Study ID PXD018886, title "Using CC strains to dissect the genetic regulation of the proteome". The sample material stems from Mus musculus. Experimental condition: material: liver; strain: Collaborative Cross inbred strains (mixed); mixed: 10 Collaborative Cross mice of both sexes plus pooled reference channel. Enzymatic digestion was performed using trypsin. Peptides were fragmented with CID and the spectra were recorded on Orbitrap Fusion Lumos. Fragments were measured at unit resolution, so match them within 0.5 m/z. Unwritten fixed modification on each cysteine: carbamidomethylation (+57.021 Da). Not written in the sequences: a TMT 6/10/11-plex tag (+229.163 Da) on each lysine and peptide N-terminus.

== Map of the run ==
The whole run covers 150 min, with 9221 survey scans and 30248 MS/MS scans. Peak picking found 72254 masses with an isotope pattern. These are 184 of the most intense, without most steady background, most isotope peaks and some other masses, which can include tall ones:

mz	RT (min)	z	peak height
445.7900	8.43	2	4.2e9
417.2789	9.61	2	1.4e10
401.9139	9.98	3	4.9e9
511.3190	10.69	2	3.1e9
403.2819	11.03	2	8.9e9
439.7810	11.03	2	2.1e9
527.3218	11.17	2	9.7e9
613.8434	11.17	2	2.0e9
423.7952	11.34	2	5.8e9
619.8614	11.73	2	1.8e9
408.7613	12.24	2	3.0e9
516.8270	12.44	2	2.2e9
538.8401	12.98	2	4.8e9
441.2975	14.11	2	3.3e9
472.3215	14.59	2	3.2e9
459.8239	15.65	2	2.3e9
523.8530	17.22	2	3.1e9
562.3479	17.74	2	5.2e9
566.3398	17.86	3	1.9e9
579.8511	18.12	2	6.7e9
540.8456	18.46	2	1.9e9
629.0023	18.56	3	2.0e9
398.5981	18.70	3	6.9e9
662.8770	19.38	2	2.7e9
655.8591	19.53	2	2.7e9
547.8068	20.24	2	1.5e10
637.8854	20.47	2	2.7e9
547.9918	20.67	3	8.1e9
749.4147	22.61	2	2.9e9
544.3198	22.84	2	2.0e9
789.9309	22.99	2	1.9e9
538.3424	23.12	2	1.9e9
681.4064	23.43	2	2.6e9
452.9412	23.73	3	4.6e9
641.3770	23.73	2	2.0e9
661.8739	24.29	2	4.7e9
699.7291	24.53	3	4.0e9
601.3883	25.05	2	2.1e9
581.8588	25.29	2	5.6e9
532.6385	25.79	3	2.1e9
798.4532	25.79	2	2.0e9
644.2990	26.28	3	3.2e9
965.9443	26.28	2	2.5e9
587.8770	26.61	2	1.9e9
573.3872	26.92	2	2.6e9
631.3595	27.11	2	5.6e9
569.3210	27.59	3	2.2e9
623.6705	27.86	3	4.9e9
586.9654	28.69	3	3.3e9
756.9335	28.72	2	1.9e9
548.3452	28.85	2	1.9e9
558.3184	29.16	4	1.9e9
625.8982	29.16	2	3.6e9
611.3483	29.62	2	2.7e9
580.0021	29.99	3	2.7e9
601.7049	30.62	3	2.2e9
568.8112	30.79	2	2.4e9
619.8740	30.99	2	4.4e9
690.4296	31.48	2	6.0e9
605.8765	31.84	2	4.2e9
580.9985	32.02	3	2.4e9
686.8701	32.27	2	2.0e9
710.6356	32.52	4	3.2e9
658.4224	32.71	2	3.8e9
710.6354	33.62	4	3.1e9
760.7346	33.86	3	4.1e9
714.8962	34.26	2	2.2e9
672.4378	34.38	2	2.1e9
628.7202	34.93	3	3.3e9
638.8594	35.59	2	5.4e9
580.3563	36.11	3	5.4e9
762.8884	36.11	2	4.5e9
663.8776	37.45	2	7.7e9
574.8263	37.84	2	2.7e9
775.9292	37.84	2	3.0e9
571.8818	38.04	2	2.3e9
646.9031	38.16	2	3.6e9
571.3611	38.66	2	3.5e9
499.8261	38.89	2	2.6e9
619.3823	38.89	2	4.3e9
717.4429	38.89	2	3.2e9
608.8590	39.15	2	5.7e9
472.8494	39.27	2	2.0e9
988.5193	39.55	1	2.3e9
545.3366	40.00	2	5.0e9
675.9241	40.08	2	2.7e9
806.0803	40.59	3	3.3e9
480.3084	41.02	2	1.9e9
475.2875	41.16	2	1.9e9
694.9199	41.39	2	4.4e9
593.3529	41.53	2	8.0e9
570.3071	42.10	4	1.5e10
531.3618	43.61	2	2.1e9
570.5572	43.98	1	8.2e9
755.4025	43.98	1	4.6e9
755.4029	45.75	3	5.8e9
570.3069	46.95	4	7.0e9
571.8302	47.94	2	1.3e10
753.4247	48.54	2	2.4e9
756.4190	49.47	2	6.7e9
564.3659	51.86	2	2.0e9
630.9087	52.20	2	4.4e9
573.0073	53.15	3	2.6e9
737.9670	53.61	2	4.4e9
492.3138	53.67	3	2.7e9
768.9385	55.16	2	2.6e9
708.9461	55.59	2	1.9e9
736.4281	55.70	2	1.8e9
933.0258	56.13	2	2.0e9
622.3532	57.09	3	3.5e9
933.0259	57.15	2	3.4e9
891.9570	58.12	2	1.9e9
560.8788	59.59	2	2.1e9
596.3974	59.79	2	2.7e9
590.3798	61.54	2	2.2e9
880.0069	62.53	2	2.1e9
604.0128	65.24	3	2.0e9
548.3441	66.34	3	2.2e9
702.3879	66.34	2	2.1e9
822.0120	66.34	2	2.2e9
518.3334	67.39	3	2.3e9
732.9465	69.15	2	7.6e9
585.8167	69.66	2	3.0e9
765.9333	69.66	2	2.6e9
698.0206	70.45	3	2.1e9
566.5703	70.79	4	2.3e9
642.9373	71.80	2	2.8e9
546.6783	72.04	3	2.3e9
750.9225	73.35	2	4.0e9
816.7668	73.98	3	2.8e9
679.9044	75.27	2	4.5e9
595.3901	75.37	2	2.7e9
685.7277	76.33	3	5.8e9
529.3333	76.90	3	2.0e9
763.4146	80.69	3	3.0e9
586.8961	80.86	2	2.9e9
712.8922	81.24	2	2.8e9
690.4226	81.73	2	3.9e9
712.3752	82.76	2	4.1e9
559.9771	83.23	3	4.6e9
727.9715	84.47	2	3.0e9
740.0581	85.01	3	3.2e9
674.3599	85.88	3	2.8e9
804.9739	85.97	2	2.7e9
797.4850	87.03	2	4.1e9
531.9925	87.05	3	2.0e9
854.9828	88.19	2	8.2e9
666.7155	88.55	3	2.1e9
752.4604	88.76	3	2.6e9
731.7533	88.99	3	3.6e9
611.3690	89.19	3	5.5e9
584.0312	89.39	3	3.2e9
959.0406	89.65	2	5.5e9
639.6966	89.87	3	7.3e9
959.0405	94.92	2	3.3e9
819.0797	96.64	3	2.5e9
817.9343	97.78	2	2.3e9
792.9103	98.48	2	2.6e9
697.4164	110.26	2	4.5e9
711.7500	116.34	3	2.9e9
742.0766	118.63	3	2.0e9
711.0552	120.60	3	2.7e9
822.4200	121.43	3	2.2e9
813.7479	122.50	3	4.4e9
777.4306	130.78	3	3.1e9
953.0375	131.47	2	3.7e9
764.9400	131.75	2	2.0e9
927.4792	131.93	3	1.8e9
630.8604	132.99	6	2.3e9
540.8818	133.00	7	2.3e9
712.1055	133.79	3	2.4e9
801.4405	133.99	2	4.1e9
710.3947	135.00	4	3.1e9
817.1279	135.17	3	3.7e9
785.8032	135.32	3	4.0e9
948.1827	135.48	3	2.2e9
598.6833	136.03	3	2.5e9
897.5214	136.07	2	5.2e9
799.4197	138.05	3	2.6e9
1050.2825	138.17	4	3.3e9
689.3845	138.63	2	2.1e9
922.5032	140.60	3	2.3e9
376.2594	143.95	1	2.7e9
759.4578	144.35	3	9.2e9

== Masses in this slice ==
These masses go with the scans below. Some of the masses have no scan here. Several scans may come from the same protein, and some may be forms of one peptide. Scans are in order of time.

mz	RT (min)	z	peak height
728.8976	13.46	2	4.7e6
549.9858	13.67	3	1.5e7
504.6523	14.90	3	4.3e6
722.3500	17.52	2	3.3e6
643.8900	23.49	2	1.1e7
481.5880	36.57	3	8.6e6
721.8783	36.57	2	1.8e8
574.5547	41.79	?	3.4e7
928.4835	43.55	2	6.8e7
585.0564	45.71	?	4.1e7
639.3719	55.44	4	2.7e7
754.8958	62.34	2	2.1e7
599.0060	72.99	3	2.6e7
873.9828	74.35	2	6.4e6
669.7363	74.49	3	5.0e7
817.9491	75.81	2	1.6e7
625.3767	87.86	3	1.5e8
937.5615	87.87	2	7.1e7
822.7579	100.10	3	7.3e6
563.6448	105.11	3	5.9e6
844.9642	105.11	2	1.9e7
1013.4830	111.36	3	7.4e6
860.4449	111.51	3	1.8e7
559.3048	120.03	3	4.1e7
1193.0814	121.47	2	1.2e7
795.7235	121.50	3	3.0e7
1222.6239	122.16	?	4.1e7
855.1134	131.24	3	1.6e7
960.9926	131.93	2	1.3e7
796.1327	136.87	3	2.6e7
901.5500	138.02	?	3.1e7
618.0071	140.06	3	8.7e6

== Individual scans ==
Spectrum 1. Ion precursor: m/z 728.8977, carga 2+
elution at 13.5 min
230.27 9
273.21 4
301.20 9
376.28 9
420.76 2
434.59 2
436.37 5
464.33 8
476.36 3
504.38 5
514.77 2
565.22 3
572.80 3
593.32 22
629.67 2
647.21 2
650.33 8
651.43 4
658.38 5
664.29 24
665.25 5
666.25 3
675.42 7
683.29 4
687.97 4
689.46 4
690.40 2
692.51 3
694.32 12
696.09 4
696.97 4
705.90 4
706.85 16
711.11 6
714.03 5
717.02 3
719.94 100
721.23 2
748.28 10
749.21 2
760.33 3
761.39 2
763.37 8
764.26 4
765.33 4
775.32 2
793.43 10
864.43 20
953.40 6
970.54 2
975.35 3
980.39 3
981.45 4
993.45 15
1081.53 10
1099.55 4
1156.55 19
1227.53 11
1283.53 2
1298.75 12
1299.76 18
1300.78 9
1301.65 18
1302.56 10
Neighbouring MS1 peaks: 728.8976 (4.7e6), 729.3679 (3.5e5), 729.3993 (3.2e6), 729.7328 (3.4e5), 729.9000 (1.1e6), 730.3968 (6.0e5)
Ranked matches:
- AYETVCQK (very high)
Source protein: E3 ubiquitin-protein ligase RNF213 (Rnf213, E9Q555)
What each peak is:
376.28: y1+
504.38: y2+
664.29: y3+
763.37: y4+
864.43: y5+
993.45: y6+
1156.55: y7+
301.20: b1+
464.33: b2+
593.32: b3+
694.32: b4+
793.43: b5+
953.40: b6+
1081.53: b7+
775.32: b5-H2O+
273.21: a1+
436.37: a2+
565.22: a3+
719.94: parent-H2O++
665.25: y3+ M+1
764.26: y4+ M+1

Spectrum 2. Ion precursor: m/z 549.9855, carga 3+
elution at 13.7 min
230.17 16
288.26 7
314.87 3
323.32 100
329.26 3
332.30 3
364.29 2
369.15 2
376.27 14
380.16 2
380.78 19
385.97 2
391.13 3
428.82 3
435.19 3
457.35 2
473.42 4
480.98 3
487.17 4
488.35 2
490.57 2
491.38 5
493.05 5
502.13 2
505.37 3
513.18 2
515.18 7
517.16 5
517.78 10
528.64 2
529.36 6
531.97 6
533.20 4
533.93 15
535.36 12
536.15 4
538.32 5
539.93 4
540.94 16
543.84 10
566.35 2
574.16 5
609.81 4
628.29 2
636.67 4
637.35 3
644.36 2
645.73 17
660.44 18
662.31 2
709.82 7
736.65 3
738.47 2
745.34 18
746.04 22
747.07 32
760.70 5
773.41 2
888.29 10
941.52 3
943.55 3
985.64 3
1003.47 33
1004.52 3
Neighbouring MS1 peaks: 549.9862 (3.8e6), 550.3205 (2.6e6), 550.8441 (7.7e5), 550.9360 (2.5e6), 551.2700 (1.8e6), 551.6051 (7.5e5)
Ranked matches:
- VTSGAQDDLRK (very high)
Source protein: Mitochondrial inner membrane m-AAA protease component paraplegin (Spg7, Q3ULF4)
What each peak is:
376.27: y1+
380.78: y4++
609.81: y9++
660.44: y10++
329.26: b1+
517.16: b3+
323.32: b5++
773.41: b6+
888.29: b7+
1003.47: y6+ or b8+

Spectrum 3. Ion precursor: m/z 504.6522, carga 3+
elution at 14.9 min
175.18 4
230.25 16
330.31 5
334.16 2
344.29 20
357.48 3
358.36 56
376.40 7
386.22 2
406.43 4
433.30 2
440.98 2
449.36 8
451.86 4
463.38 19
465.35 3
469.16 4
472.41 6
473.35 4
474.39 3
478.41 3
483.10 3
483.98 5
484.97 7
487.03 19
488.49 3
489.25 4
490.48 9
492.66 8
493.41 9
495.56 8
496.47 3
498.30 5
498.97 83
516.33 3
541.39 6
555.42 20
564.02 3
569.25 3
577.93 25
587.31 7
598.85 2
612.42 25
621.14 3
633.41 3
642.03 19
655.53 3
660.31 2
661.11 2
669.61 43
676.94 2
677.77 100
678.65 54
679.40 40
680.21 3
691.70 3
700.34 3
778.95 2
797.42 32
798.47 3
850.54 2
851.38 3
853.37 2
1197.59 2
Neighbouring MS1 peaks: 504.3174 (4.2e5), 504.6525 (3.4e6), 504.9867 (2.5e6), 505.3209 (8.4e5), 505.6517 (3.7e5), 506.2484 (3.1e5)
Ranked matches:
- QKPLALNNR (very high)
Source protein: Stimulated by retinoic acid gene 6 protein-like (Stra6l, Q9DBN1)
What each peak is:
175.18: y1+
516.33: y4+
587.31: y5+
700.34: y6+
797.42: y7+
577.93: y8++
463.38: b4++
555.42: b6++
612.42: b7++
669.61: b8++
330.31: a1+
358.36: b1+ or b2++
798.47: y7+ M+1

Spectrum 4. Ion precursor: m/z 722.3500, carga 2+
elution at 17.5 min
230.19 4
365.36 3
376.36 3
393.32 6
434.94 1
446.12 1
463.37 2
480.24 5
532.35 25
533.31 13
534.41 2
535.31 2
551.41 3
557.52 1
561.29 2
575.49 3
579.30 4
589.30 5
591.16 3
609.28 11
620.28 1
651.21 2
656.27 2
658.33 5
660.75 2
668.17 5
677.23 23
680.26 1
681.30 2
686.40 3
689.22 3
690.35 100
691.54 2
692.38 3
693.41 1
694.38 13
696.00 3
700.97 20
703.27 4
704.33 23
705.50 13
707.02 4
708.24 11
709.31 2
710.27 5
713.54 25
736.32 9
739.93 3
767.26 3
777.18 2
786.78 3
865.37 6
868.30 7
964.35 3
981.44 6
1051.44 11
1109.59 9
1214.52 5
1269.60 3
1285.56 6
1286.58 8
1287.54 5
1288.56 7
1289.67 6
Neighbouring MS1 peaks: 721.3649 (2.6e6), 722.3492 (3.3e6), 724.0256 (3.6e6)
Ranked matches:
- YSVECLQCR (very high)
Source protein: Ephrin type-A receptor 1 (Epha1, Q60750)
What each peak is:
736.32: y5+
865.37: y6+
964.35: y7+
1051.44: y8+
393.32: b1+
480.24: b2+
579.30: b3+
708.24: b4+
868.30: b5+
981.44: b6+
1109.59: b7+
1269.60: b8+
561.29: b3-H2O+
690.35: b4-H2O+
365.36: a1+
551.41: a3+
713.54: parent-H2O++
691.54: b4-H2O+ M+1
709.31: b4+ M+1

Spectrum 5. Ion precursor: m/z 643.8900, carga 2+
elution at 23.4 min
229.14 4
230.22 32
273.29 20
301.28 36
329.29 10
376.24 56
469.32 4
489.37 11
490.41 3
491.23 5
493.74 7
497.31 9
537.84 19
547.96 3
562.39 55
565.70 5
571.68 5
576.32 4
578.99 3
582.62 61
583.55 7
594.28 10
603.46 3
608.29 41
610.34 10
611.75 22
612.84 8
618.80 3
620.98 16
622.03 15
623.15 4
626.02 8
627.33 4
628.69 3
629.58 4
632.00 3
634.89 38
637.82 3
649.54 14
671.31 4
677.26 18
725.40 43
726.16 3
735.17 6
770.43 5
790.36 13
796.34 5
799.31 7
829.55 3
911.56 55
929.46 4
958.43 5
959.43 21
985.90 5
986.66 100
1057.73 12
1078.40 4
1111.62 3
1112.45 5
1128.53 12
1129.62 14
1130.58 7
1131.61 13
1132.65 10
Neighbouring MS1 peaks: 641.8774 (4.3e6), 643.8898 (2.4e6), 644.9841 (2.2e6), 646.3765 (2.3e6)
Ranked matches:
- APVIDADK (very high)
Source protein: Cytoplasmic dynein 1 heavy chain 1 (Dync1h1, Q9JHU4)
What each peak is:
376.24: y1+
491.23: y2+
562.39: y3+
677.26: y4+
790.36: y5+
986.66: y7+
301.28: b1+
497.31: b3+
610.34: b4+
725.40: b5+
796.34: b6+
911.56: b7+
273.29: a1+
469.32: a3+
634.89: parent-H2O++

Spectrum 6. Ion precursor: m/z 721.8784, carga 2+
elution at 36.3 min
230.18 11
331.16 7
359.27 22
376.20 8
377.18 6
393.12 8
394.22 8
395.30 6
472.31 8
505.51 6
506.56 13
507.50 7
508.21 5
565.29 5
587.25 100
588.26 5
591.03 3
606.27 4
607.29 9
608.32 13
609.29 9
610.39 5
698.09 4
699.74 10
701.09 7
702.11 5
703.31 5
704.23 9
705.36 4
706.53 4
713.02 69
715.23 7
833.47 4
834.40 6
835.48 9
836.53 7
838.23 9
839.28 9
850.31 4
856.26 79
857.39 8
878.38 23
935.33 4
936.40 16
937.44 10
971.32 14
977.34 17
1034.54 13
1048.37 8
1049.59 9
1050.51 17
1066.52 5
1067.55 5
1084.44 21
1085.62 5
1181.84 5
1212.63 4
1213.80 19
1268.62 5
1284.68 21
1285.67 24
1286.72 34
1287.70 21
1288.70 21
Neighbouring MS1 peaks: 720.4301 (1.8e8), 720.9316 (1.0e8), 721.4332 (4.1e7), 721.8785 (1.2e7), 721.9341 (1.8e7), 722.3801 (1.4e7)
Ranked matches:
- EIDQYVGFSR (very high)
Source protein: Steroid 17-alpha-hydroxylase/17,20 lyase (Cyp17a1, P27786)
What each peak is:
565.29: y5+
856.26: y7+
971.32: y8+
1084.44: y9+
359.27: b1+
472.31: b2+
587.25: b3+
715.23: b4+
878.38: b5+
977.34: b6+
1034.54: b7+
1268.62: b9+
839.28: y7-NH3+
1066.52: y9-H2O+
1067.55: y9-NH3+
698.09: b4-NH3+
331.16: a1+
850.31: a5+
713.02: parent-H2O++
588.26: b3+ M+1
857.39: y7+ M+1
1085.62: y9+ M+1

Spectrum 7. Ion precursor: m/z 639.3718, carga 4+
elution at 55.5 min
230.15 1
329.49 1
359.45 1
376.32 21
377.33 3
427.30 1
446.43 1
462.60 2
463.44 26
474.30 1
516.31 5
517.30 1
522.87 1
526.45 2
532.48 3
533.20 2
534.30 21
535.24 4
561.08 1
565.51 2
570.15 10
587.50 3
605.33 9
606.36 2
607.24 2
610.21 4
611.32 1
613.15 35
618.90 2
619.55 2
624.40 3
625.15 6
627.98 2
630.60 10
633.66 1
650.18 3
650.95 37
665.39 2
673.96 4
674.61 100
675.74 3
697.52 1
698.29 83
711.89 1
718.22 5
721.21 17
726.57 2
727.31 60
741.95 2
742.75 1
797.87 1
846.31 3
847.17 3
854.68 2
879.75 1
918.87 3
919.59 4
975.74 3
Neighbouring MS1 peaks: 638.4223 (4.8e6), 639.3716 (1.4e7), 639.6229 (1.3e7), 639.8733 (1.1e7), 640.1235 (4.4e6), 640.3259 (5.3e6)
Ranked matches:
- QGMKPEHAGSLIELAASK (very high)
Source protein: E3 ubiquitin-protein ligase UBR4 (Ubr4, A2AN08)
What each peak is:
376.32: y1+
463.44: y2+
534.30: y3+
605.33: y4+
570.15: b12+++
918.87: b13++
613.15: b13+++
975.74: b14++
650.95: b14+++
674.61: b15+++
727.31: b17+++
516.31: y3-H2O+
721.21: b17-H2O+++
698.29: b9++ or b16+++
377.33: y1+ M+1
517.30: y3-H2O+ M+1
535.24: y3+ M+1
606.36: y4+ M+1

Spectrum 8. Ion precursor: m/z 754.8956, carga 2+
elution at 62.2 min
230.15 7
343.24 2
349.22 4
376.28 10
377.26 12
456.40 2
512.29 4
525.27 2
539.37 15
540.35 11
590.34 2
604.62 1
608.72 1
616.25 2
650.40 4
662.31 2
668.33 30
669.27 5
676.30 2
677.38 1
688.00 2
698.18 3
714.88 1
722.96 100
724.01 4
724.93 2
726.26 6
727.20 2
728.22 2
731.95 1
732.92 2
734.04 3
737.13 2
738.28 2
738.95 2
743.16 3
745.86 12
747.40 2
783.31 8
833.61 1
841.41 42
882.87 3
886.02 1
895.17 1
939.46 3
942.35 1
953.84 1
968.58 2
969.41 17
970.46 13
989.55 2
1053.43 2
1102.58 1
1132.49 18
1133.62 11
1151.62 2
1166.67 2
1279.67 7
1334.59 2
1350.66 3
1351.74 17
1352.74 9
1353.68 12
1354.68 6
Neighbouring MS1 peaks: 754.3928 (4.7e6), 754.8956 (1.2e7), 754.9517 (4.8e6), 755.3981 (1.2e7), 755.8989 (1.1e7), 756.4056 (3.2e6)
Ranked matches:
- FYWDEYK (very high)
Source protein: E3 ubiquitin-protein ligase RNF123 (Rnf123, Q5XPI3)
What each peak is:
376.28: y1+
539.37: y2+
668.33: y3+
783.31: y4+
969.41: y5+
1132.49: y6+
377.26: b1+
726.26: b3+
841.41: b4+
650.40: y3-H2O+
349.22: a1+
512.29: a2+
745.86: parent-H2O++
669.27: y3+ M+1
727.20: b3+ M+1

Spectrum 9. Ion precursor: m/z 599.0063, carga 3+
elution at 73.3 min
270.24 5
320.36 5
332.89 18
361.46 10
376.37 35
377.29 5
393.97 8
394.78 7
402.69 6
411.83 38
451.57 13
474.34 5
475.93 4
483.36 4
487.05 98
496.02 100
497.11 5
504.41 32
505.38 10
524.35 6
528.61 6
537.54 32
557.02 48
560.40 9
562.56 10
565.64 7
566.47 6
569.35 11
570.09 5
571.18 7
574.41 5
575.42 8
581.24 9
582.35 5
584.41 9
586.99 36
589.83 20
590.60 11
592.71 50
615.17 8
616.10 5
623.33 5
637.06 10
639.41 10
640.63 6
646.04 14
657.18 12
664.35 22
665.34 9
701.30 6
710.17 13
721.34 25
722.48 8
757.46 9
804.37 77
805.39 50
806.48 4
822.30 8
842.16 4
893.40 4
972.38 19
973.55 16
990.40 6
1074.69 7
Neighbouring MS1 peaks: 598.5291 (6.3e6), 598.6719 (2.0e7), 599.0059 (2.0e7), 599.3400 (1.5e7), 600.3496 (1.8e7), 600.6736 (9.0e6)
Ranked matches:
- LNISFPATGCQK via the M+1 peak (high)
Source protein: Small ribosomal subunit protein eS6 (Rps6, P62754)
What each peak is:
376.37: y1+
504.41: y2+
664.35: y3+
332.89: y3++
721.34: y4+
361.46: y4++
822.30: y5+
411.83: y5++
893.40: y6+
990.40: y7+
496.02: y7++
569.35: y8++
657.18: b4+
804.37: b5+
451.57: b6++
487.05: b7++
537.54: b8++
646.04: b10++
710.17: b11++
560.40: y8-H2O++
639.41: b4-H2O+
557.02: b9-H2O++
637.06: b10-H2O++
972.38: b7+ or y7-H2O+
592.71: parent-H2O+++
377.29: y1+ M+1
505.38: y2+ M+1
665.34: y3+ M+1
722.48: y4+ M+1
805.39: b5+ M+1

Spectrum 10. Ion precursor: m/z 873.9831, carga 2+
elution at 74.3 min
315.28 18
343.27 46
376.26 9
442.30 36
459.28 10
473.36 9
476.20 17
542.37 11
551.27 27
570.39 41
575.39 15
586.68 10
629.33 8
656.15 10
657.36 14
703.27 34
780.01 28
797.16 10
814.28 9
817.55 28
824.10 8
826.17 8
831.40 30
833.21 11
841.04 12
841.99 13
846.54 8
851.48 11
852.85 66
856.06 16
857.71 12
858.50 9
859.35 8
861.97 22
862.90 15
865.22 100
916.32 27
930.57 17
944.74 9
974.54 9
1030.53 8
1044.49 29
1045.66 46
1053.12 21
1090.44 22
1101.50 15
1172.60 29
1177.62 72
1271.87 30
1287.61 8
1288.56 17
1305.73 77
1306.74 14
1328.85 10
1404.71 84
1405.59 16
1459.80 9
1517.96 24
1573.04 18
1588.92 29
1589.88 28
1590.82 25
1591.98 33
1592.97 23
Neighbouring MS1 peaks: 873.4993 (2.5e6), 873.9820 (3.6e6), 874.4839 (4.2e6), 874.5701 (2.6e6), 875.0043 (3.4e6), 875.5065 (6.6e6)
Ranked matches:
- LVQSCVQGAVGMLR (very high)
Source protein: E3 ubiquitin-protein ligase RNF213 (Rnf213, E9Q555)
What each peak is:
476.20: y4+
575.39: y5+
703.27: y7+
831.40: y8+
930.57: y9+
1090.44: y10+
1177.62: y11+
1305.73: y12+
1404.71: y13+
343.27: b1+
442.30: b2+
570.39: b3+
657.36: b4+
817.55: b5+
916.32: b6+
1044.49: b7+
1101.50: b8+
1172.60: b9+
1271.87: b10+
1328.85: b11+
1459.80: b12+
459.28: y4-NH3+
1287.61: y12-H2O+
1288.56: y12-NH3+
315.28: a1+
542.37: a3+
629.33: a4+ or y6-NH3+
865.22: parent-H2O++
1306.74: y12+ M+1
1405.59: y13+ M+1

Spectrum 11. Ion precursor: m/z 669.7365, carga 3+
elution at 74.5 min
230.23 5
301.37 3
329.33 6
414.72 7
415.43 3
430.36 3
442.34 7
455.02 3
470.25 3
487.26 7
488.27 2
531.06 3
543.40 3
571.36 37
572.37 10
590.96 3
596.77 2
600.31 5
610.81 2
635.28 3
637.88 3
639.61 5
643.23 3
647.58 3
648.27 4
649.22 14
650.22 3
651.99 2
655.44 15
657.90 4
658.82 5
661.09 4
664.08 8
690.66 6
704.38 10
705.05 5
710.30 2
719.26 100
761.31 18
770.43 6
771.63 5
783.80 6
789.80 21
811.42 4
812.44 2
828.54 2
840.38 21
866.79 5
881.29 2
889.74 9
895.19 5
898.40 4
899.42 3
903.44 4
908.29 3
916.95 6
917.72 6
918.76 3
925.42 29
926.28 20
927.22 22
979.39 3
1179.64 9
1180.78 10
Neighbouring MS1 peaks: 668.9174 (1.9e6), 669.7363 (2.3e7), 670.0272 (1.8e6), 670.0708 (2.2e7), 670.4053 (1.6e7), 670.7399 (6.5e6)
Ranked matches:
- VLETRPALQGLLGPGTR (very high)
Source protein: Peroxisomal ATPase PEX6 (Pex6, Q99LC9)
What each peak is:
430.36: y4+
487.26: y5+
600.31: y6+
770.43: y8+
1179.64: y12+
719.26: y14++
840.38: y16++
329.33: b1+
442.34: b2+
571.36: b3+
828.54: b5+
414.72: b5++
925.42: b6+
704.38: b11++
761.31: b12++
789.80: b13++
916.95: b16++
470.25: y5-NH3+
543.40: a3+
664.08: parent-H2O+++
488.27: y5+ M+1
572.37: b3+ M+1
926.28: b6+ M+1

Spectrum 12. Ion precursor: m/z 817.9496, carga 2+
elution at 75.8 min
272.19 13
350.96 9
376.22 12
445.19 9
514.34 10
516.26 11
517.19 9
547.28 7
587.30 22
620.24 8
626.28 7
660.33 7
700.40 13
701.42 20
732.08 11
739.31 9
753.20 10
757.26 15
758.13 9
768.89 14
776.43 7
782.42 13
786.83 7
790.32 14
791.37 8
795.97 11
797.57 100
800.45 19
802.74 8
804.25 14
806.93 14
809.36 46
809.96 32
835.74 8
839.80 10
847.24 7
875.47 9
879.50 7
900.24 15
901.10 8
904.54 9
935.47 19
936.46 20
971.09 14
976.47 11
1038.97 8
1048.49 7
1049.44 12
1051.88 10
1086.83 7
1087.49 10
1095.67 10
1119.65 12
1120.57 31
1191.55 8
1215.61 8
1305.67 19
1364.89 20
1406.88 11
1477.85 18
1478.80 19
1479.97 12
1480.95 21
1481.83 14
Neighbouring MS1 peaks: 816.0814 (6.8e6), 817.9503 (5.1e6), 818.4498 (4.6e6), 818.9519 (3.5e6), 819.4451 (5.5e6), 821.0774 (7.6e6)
Ranked matches:
- TNAALGFSQMLPR (very high)
Source protein: Mitochondrial inner membrane m-AAA protease component paraplegin (Spg7, Q3ULF4)
What each peak is:
272.19: y2+
935.47: y8+
1048.49: y9+
445.19: b2+
587.30: b4+
700.40: b5+
904.54: b7+
626.28: y5-H2O+
516.26: y4+ or b3+
1119.65: y10+ or b9+
809.36: parent-H2O++

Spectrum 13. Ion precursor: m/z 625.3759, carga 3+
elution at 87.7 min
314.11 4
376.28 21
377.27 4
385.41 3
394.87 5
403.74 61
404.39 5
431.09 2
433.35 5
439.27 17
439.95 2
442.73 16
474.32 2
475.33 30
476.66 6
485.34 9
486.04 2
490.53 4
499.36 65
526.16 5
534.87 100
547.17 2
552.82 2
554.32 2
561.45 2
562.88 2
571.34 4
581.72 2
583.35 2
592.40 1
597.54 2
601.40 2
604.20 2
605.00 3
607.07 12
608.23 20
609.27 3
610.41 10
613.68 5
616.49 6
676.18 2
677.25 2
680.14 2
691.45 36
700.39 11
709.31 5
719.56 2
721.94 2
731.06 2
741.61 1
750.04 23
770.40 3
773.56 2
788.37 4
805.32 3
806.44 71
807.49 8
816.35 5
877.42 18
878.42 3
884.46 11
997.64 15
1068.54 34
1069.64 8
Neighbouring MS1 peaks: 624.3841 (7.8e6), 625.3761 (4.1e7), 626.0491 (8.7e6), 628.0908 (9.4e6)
Ranked matches:
- LVEAQNIAPSFVK (very high)
Source protein: ATP-dependent zinc metalloprotease YME1L1 (Yme1l1, O88967)
What each peak is:
376.28: y1+
475.33: y2+
709.31: y4+
806.44: y5+
403.74: y5++
877.42: y6+
439.27: y6++
571.34: b3+
770.40: b5+
884.46: b6+
442.73: b6++
997.64: b7+
499.36: b7++
1068.54: b8+
534.87: b8++
700.39: b11++
750.04: b12++
788.37: y5-H2O+
691.45: b11-H2O++ or y4-H2O+
377.27: y1+ M+1
807.49: y5+ M+1
878.42: y6+ M+1
1069.64: b8+ M+1

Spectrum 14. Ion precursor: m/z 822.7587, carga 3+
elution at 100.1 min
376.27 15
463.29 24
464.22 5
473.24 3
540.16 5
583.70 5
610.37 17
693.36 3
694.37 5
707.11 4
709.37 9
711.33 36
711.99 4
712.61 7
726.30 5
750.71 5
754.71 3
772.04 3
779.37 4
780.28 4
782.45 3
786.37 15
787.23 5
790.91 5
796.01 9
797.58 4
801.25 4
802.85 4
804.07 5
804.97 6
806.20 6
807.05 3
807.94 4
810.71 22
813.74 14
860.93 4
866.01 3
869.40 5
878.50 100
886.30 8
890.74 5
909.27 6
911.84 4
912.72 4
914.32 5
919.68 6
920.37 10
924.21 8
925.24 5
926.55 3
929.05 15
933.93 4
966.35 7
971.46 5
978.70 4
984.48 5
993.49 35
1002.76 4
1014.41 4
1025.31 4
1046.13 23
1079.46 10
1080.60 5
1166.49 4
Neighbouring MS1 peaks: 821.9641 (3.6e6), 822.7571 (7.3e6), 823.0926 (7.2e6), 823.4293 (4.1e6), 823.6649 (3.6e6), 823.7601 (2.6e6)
Ranked matches:
- SSGTFLSGLSDCTNVTFSK (very high)
Source protein: RRP12-like protein (Rrp12, Q6P5B0)
What each peak is:
376.27: y1+
463.29: y2+
610.37: y3+
711.33: y4+
810.71: y5+
924.21: y6+
779.37: y12++
709.37: b5+
966.35: b8+
1079.46: b9+
1166.49: b10+
878.50: b15++
929.05: b16++
1046.13: b18++
693.36: y4-H2O+
993.49: b17-H2O++
920.37: b16-H2O++ or b16-NH3++
464.22: y2+ M+1
925.24: y6+ M+1
1080.60: b9+ M+1

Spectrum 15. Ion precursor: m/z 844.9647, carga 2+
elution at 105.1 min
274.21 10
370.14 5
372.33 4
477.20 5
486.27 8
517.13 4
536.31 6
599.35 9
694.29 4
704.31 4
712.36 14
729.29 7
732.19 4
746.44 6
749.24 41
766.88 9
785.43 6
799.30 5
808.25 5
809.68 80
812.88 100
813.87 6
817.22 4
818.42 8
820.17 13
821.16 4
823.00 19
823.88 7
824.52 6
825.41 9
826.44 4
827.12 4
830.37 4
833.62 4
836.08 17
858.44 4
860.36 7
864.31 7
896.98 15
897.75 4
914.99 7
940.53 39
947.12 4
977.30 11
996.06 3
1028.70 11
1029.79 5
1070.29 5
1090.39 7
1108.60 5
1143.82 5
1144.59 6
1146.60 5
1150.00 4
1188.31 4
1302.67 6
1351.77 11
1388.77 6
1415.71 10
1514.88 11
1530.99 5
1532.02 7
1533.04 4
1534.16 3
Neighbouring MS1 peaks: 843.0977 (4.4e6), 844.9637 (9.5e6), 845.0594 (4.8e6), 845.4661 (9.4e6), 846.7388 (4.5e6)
Ranked matches:
- AANLLLDFTNPDR (very high)
Source protein: Serine/threonine-protein kinase VRK2 (Vrk2, Q8BN21)
What each peak is:
749.24: y6+
864.31: y7+
977.30: y8+
1090.39: y9+
1388.77: y12+
372.33: b2+
486.27: b3+
599.35: b4+
712.36: b5+
825.41: b6+
940.53: b7+
1302.67: b10+
1514.88: b12+
370.14: y3-NH3+
732.19: y6-NH3+
694.29: b5-H2O+
836.08: parent-H2O++
826.44: b6+ M+1

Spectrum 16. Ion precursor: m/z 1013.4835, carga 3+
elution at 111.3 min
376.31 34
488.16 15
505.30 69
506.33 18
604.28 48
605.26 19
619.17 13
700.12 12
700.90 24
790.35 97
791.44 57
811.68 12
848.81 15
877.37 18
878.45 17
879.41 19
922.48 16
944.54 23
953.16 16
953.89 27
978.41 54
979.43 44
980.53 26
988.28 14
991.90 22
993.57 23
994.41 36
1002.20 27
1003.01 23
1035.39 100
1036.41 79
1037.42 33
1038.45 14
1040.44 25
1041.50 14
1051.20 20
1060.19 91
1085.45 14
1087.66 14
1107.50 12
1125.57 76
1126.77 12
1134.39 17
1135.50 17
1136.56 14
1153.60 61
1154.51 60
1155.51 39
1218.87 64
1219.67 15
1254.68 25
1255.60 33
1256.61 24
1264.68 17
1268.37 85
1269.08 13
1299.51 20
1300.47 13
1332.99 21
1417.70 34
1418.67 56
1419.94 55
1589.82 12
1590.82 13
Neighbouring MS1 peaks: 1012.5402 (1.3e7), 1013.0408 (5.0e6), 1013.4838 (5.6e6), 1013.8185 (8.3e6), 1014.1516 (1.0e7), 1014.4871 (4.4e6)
Ranked matches:
- VCQEMYLTYGDGEEVGGMWVEK (very high)
Source protein: Cytoplasmic dynein 1 heavy chain 1 (Dync1h1, Q9JHU4)
What each peak is:
376.31: y1+
505.30: y2+
604.28: y3+
790.35: y4+
978.41: y6+
1035.39: y7+
1134.39: y8+
811.68: y13++
877.37: b5+
1040.44: b6+
1153.60: b7+
1254.68: b8+
1417.70: b9+
1589.82: b11+
953.16: b14++
488.16: y2-NH3+
879.41: b13-H2O++
993.57: b15-H2O++
506.33: y2+ M+1
605.26: y3+ M+1
791.44: y4+ M+1
1036.41: y7+ M+1
1041.50: b6+ M+1
1590.82: b11+ M+1

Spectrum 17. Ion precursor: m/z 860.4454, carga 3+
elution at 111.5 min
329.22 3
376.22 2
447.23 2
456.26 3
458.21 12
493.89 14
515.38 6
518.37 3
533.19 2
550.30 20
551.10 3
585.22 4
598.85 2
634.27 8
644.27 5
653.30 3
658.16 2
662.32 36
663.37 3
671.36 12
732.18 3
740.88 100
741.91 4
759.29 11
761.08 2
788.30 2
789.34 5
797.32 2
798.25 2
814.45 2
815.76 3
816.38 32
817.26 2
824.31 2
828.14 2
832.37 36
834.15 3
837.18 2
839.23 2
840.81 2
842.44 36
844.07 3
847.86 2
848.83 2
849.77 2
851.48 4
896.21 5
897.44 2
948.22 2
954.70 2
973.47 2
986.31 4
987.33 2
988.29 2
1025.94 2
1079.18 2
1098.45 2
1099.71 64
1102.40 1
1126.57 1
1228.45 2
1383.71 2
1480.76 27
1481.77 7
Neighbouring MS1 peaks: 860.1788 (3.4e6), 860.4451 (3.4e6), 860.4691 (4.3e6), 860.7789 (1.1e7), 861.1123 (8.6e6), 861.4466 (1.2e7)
Ranked matches:
- LLSQPM(+15.99)ALPPCTEPTFQGLPH (very high)
Source protein: Uncharacterized protein C1orf50 homolog (Q5EBG8)
What each peak is:
896.21: y8+
1383.71: y12+
1480.76: y13+
740.88: y13++
456.26: b2+
671.36: b4+
458.21: b6++
986.31: b7+
493.89: b7++
1099.71: b8+
550.30: b8++
842.44: b13++
788.30: y14-H2O++
653.30: b4-H2O+
515.38: a3+
987.33: b7+ M+1
1481.77: y13+ M+1

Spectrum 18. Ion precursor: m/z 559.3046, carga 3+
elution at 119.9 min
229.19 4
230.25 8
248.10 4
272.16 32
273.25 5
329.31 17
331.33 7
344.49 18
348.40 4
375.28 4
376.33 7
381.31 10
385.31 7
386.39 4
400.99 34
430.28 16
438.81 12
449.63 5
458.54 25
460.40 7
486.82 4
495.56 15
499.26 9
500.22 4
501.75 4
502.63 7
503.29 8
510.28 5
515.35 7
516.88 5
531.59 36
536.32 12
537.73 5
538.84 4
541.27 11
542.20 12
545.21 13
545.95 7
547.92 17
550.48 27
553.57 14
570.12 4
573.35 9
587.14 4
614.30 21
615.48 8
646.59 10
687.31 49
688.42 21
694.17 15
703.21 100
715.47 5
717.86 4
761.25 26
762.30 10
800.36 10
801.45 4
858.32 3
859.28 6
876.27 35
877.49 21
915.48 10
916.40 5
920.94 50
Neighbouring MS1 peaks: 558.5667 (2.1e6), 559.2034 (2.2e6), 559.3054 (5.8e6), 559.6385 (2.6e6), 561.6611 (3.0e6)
Ranked matches:
- VPFNIDFDNLPR (very high)
Source protein: E3 ubiquitin-protein ligase RNF213 (Rnf213, E9Q555)
What each peak is:
272.16: y2+
385.31: y3+
499.26: y4+
614.30: y5+
761.25: y6+
381.31: y6++
876.27: y7+
438.81: y7++
495.56: y8++
329.31: b1+
573.35: b3+
687.31: b4+
800.36: b5+
400.99: b5++
915.48: b6+
458.54: b6++
531.59: b7++
646.59: b9++
703.21: b10++
545.21: a3+
553.57: parent-H2O+++
500.22: y4+ M+1
615.48: y5+ M+1
688.42: b4+ M+1
762.30: y6+ M+1
801.45: b5+ M+1
916.40: b6+ M+1

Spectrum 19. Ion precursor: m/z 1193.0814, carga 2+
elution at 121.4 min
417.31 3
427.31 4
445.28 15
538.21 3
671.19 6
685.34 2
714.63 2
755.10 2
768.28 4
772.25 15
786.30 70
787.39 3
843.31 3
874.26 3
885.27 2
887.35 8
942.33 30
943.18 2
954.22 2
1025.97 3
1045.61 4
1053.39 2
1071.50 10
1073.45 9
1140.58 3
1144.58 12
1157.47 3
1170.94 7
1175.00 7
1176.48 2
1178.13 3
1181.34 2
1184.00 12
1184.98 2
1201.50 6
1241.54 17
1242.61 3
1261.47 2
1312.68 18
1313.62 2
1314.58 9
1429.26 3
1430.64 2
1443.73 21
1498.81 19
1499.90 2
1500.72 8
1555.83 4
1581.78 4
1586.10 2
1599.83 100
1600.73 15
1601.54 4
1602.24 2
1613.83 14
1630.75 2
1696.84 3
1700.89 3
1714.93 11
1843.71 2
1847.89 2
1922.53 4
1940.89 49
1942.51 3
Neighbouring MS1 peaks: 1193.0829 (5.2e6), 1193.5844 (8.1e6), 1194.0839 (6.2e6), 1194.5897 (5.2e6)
Ranked matches:
- SQPEDTWAGLEGISFSEFR (very high)
Source protein: E3 ubiquitin-protein ligase RNF213 (Rnf213, E9Q555)
What each peak is:
538.21: y4+
685.34: y5+
772.25: y6+
885.27: y7+
942.33: y8+
1071.50: y9+
1241.54: y11+
1312.68: y12+
1498.81: y13+
1599.83: y14+
1714.93: y15+
1843.71: y16+
1940.89: y17+
445.28: b2+
671.19: b4+
786.30: b5+
887.35: b6+
1073.45: b7+
1144.58: b8+
1201.50: b9+
1314.58: b10+
1443.73: b11+
1500.72: b12+
1613.83: b13+
1700.89: b14+
1847.89: b15+
1053.39: y9-H2O+
1581.78: y14-H2O+
1696.84: y15-H2O+
427.31: b2-H2O+
768.28: b5-H2O+
417.31: a2+
1045.61: a7+
1184.00: parent-H2O++
787.39: b5+ M+1
943.18: y8+ M+1
1242.61: y11+ M+1
1313.62: y12+ M+1
1499.90: y13+ M+1
1600.73: y14+ M+1

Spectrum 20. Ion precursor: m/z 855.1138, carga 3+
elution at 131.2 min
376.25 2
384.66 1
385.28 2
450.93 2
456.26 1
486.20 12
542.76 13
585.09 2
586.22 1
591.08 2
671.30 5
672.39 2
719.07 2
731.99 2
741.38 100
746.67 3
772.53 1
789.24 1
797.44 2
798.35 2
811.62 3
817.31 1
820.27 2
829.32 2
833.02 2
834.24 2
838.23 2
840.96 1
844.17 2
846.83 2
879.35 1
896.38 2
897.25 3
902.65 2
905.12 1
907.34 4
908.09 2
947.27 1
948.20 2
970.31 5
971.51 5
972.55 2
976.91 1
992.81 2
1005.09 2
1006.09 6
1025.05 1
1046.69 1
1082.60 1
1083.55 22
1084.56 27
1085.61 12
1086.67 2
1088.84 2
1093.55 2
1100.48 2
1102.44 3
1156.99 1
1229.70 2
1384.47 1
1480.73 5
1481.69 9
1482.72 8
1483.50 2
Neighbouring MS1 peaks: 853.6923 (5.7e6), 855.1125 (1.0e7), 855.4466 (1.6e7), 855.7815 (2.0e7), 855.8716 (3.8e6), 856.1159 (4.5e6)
Compared with scan 17, the neutral mass is about 15.99 Da lighter. Shared peaks include scan 17's b4+, y8+ and y13+. Moved by the same mass, divided by the ion's charge: scan 17's b7+ to 970.31, b7++ to 486.20, b8+ to 1083.55, b8++ to 542.76.
Ranked matches:
- LLSQPMALPPCTEPTFQGLPH (high)
Source protein: Uncharacterized protein C1orf50 homolog (Q5EBG8)
What each peak is:
896.38: y8+
1480.73: y13+
797.44: y14++
671.30: b4+
970.31: b7+
486.20: b7++
1083.55: b8+
542.76: b8++
731.99: y13-H2O++
672.39: b4+ M+1

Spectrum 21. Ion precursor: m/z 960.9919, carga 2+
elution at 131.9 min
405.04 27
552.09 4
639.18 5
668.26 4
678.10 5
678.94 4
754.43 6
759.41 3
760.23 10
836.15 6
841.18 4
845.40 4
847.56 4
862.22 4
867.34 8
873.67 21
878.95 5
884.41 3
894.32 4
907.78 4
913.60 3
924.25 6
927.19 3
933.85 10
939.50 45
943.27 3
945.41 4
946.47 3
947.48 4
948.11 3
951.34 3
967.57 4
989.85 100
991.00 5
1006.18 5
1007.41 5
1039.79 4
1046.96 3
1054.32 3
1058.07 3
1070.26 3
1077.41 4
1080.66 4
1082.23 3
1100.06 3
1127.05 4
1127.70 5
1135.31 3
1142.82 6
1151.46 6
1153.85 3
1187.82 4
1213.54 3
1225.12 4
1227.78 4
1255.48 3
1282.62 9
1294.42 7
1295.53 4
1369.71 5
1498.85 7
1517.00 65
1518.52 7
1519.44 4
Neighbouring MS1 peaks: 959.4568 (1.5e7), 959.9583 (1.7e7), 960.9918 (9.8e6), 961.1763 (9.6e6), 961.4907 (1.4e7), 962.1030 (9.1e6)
Ranked matches:
- SPQVILVNMASFPEC (moderate)
Source protein: Ribosome-recycling factor, mitochondrial (Mrrf, Q9D6S7), if the peptide is right
What each peak is:
405.04: y3+
552.09: y4+
639.18: y5+
841.18: y7+
1054.32: y9+
754.43: b5+
867.34: b6+
1080.66: b8+
1282.62: b10+
1369.71: b11+
1517.00: b12+
1498.85: b12-H2O+

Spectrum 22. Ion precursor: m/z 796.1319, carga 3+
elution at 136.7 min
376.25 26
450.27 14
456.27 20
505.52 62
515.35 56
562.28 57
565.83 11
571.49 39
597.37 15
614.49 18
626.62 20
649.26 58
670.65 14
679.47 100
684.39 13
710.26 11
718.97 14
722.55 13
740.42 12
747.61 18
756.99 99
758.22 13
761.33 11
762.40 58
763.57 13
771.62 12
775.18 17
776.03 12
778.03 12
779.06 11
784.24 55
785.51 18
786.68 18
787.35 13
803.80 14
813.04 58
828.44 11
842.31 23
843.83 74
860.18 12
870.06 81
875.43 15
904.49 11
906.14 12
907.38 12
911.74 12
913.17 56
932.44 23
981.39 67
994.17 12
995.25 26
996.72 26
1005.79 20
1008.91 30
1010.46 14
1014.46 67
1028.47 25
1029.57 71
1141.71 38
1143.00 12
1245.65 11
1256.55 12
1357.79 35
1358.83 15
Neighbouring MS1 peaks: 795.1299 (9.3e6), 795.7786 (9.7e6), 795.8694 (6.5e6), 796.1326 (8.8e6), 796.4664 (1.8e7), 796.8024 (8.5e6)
Ranked matches:
- AVLESISVIDTPGILSGEK (very high)
Source protein: EH domain-containing protein 3 (Ehd3, Q9QXY6)
What each peak is:
376.25: y1+
505.52: y2+
562.28: y3+
649.26: y4+
762.40: y5+
875.43: y6+
932.44: y7+
1029.57: y8+
565.83: y9++
1245.65: y10+
994.17: y17++
842.31: b6+
1028.47: b8+
1141.71: b9+
571.49: b9++
1256.55: b10+
1357.79: b11+
679.47: b11++
813.04: b14++
913.17: b16++
718.97: b12-H2O++
747.61: b13-H2O++
763.57: y5+ M+1

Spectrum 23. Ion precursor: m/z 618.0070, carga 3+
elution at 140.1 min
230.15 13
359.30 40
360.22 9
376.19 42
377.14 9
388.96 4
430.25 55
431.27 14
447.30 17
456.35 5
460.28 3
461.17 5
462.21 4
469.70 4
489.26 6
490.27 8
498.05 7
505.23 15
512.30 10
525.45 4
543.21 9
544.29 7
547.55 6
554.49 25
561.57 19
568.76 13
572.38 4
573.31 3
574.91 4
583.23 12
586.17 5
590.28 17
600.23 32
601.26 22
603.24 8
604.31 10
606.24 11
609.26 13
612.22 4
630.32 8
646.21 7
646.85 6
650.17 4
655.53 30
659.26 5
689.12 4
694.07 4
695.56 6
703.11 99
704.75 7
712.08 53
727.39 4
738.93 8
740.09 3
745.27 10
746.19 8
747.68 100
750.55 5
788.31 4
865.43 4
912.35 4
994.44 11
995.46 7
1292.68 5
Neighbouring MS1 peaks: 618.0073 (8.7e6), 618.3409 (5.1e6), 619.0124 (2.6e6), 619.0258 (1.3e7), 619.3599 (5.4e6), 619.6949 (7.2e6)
Ranked matches:
- IIFFDELDSLAPSR (high)
Source protein: Peroxisomal ATPase PEX6 (Pex6, Q99LC9)
What each peak is:
359.30: y3+
430.25: y4+
543.21: y5+
630.32: y6+
745.27: y7+
456.35: b2+
750.55: b4+
865.43: b5+
994.44: b6+
554.49: b7++
655.53: b9++
712.08: b10++
747.68: b11++
703.11: b10-H2O++
360.22: y3+ M+1
431.27: y4+ M+1
995.46: b6+ M+1

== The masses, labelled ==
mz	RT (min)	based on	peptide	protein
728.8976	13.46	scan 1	AYETVCQK	Rnf213
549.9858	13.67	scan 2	VTSGAQDDLRK	Spg7
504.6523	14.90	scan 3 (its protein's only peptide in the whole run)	QKPLALNNR	Stra6l (rests on one peptide)
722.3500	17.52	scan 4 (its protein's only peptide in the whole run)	YSVECLQCR	Epha1 (rests on one peptide)
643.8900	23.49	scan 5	APVIDADK	Dync1h1
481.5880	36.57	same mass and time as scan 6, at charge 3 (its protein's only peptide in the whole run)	EIDQYVGFSR	Cyp17a1 (rests on one peptide)
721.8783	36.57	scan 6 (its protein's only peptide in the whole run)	EIDQYVGFSR	Cyp17a1 (rests on one peptide)
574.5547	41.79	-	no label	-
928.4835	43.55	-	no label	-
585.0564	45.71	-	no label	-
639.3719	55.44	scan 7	QGMKPEHAGSLIELAASK	Ubr4
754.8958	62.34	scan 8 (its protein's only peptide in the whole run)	FYWDEYK	Rnf123 (rests on one peptide)
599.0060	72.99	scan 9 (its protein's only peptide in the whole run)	LNISFPATGCQK via the M+1 peak	Rps6 (rests on one peptide)
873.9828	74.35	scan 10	LVQSCVQGAVGMLR	Rnf213
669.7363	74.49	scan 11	VLETRPALQGLLGPGTR	Pex6
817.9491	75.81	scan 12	TNAALGFSQMLPR	Spg7
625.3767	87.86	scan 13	LVEAQNIAPSFVK	Yme1l1
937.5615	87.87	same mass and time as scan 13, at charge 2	LVEAQNIAPSFVK	Yme1l1
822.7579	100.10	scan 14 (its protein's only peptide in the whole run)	SSGTFLSGLSDCTNVTFSK	Rrp12 (rests on one peptide)
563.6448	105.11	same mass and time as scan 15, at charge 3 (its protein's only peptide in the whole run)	AANLLLDFTNPDR	Vrk2 (rests on one peptide)
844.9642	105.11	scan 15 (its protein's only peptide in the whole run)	AANLLLDFTNPDR	Vrk2 (rests on one peptide)
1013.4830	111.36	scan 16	VCQEMYLTYGDGEEVGGMWVEK	Dync1h1
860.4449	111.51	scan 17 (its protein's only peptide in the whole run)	LLSQPM(+15.99)ALPPCTEPTFQGLPH	Uncharacterized protein C1orf50 homolog (Q5EBG8) (rests on one peptide)
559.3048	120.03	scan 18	VPFNIDFDNLPR	Rnf213
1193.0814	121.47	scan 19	SQPEDTWAGLEGISFSEFR	Rnf213
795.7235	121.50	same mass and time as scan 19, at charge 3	SQPEDTWAGLEGISFSEFR	Rnf213
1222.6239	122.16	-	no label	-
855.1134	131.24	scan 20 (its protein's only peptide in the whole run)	LLSQPMALPPCTEPTFQGLPH	Uncharacterized protein C1orf50 homolog (Q5EBG8) (rests on one peptide)
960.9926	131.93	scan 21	SPQVILVNMASFPEC (uncertain)	Mrrf, if the peptide is right
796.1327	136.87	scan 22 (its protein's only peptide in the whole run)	AVLESISVIDTPGILSGEK	Ehd3 (rests on one peptide)
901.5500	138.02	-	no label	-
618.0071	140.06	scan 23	IIFFDELDSLAPSR	Pex6

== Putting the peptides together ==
- Scans 1, 10, 18 and 19: 4 peptides of E3 ubiquitin-protein ligase RNF213 (Rnf213, E9Q555). These scans cover residues 686-704, 2320-2331, 2899-2906 and 3480-3493 of its 5148 residues.
- Scans 2 and 12: 2 peptides of Mitochondrial inner membrane m-AAA protease component paraplegin (Spg7, Q3ULF4). These scans cover residues 600-612 and 643-653 of its 781 residues.
- Scans 5 and 16: 2 peptides of Cytoplasmic dynein 1 heavy chain 1 (Dync1h1, Q9JHU4). These scans cover residues 120-127 and 2183-2204 of its 4644 residues.
- Scans 11 and 23: 2 peptides of Peroxisomal ATPase PEX6 (Pex6, Q99LC9). These scans cover residues 138-154 and 800-813 of its 981 residues.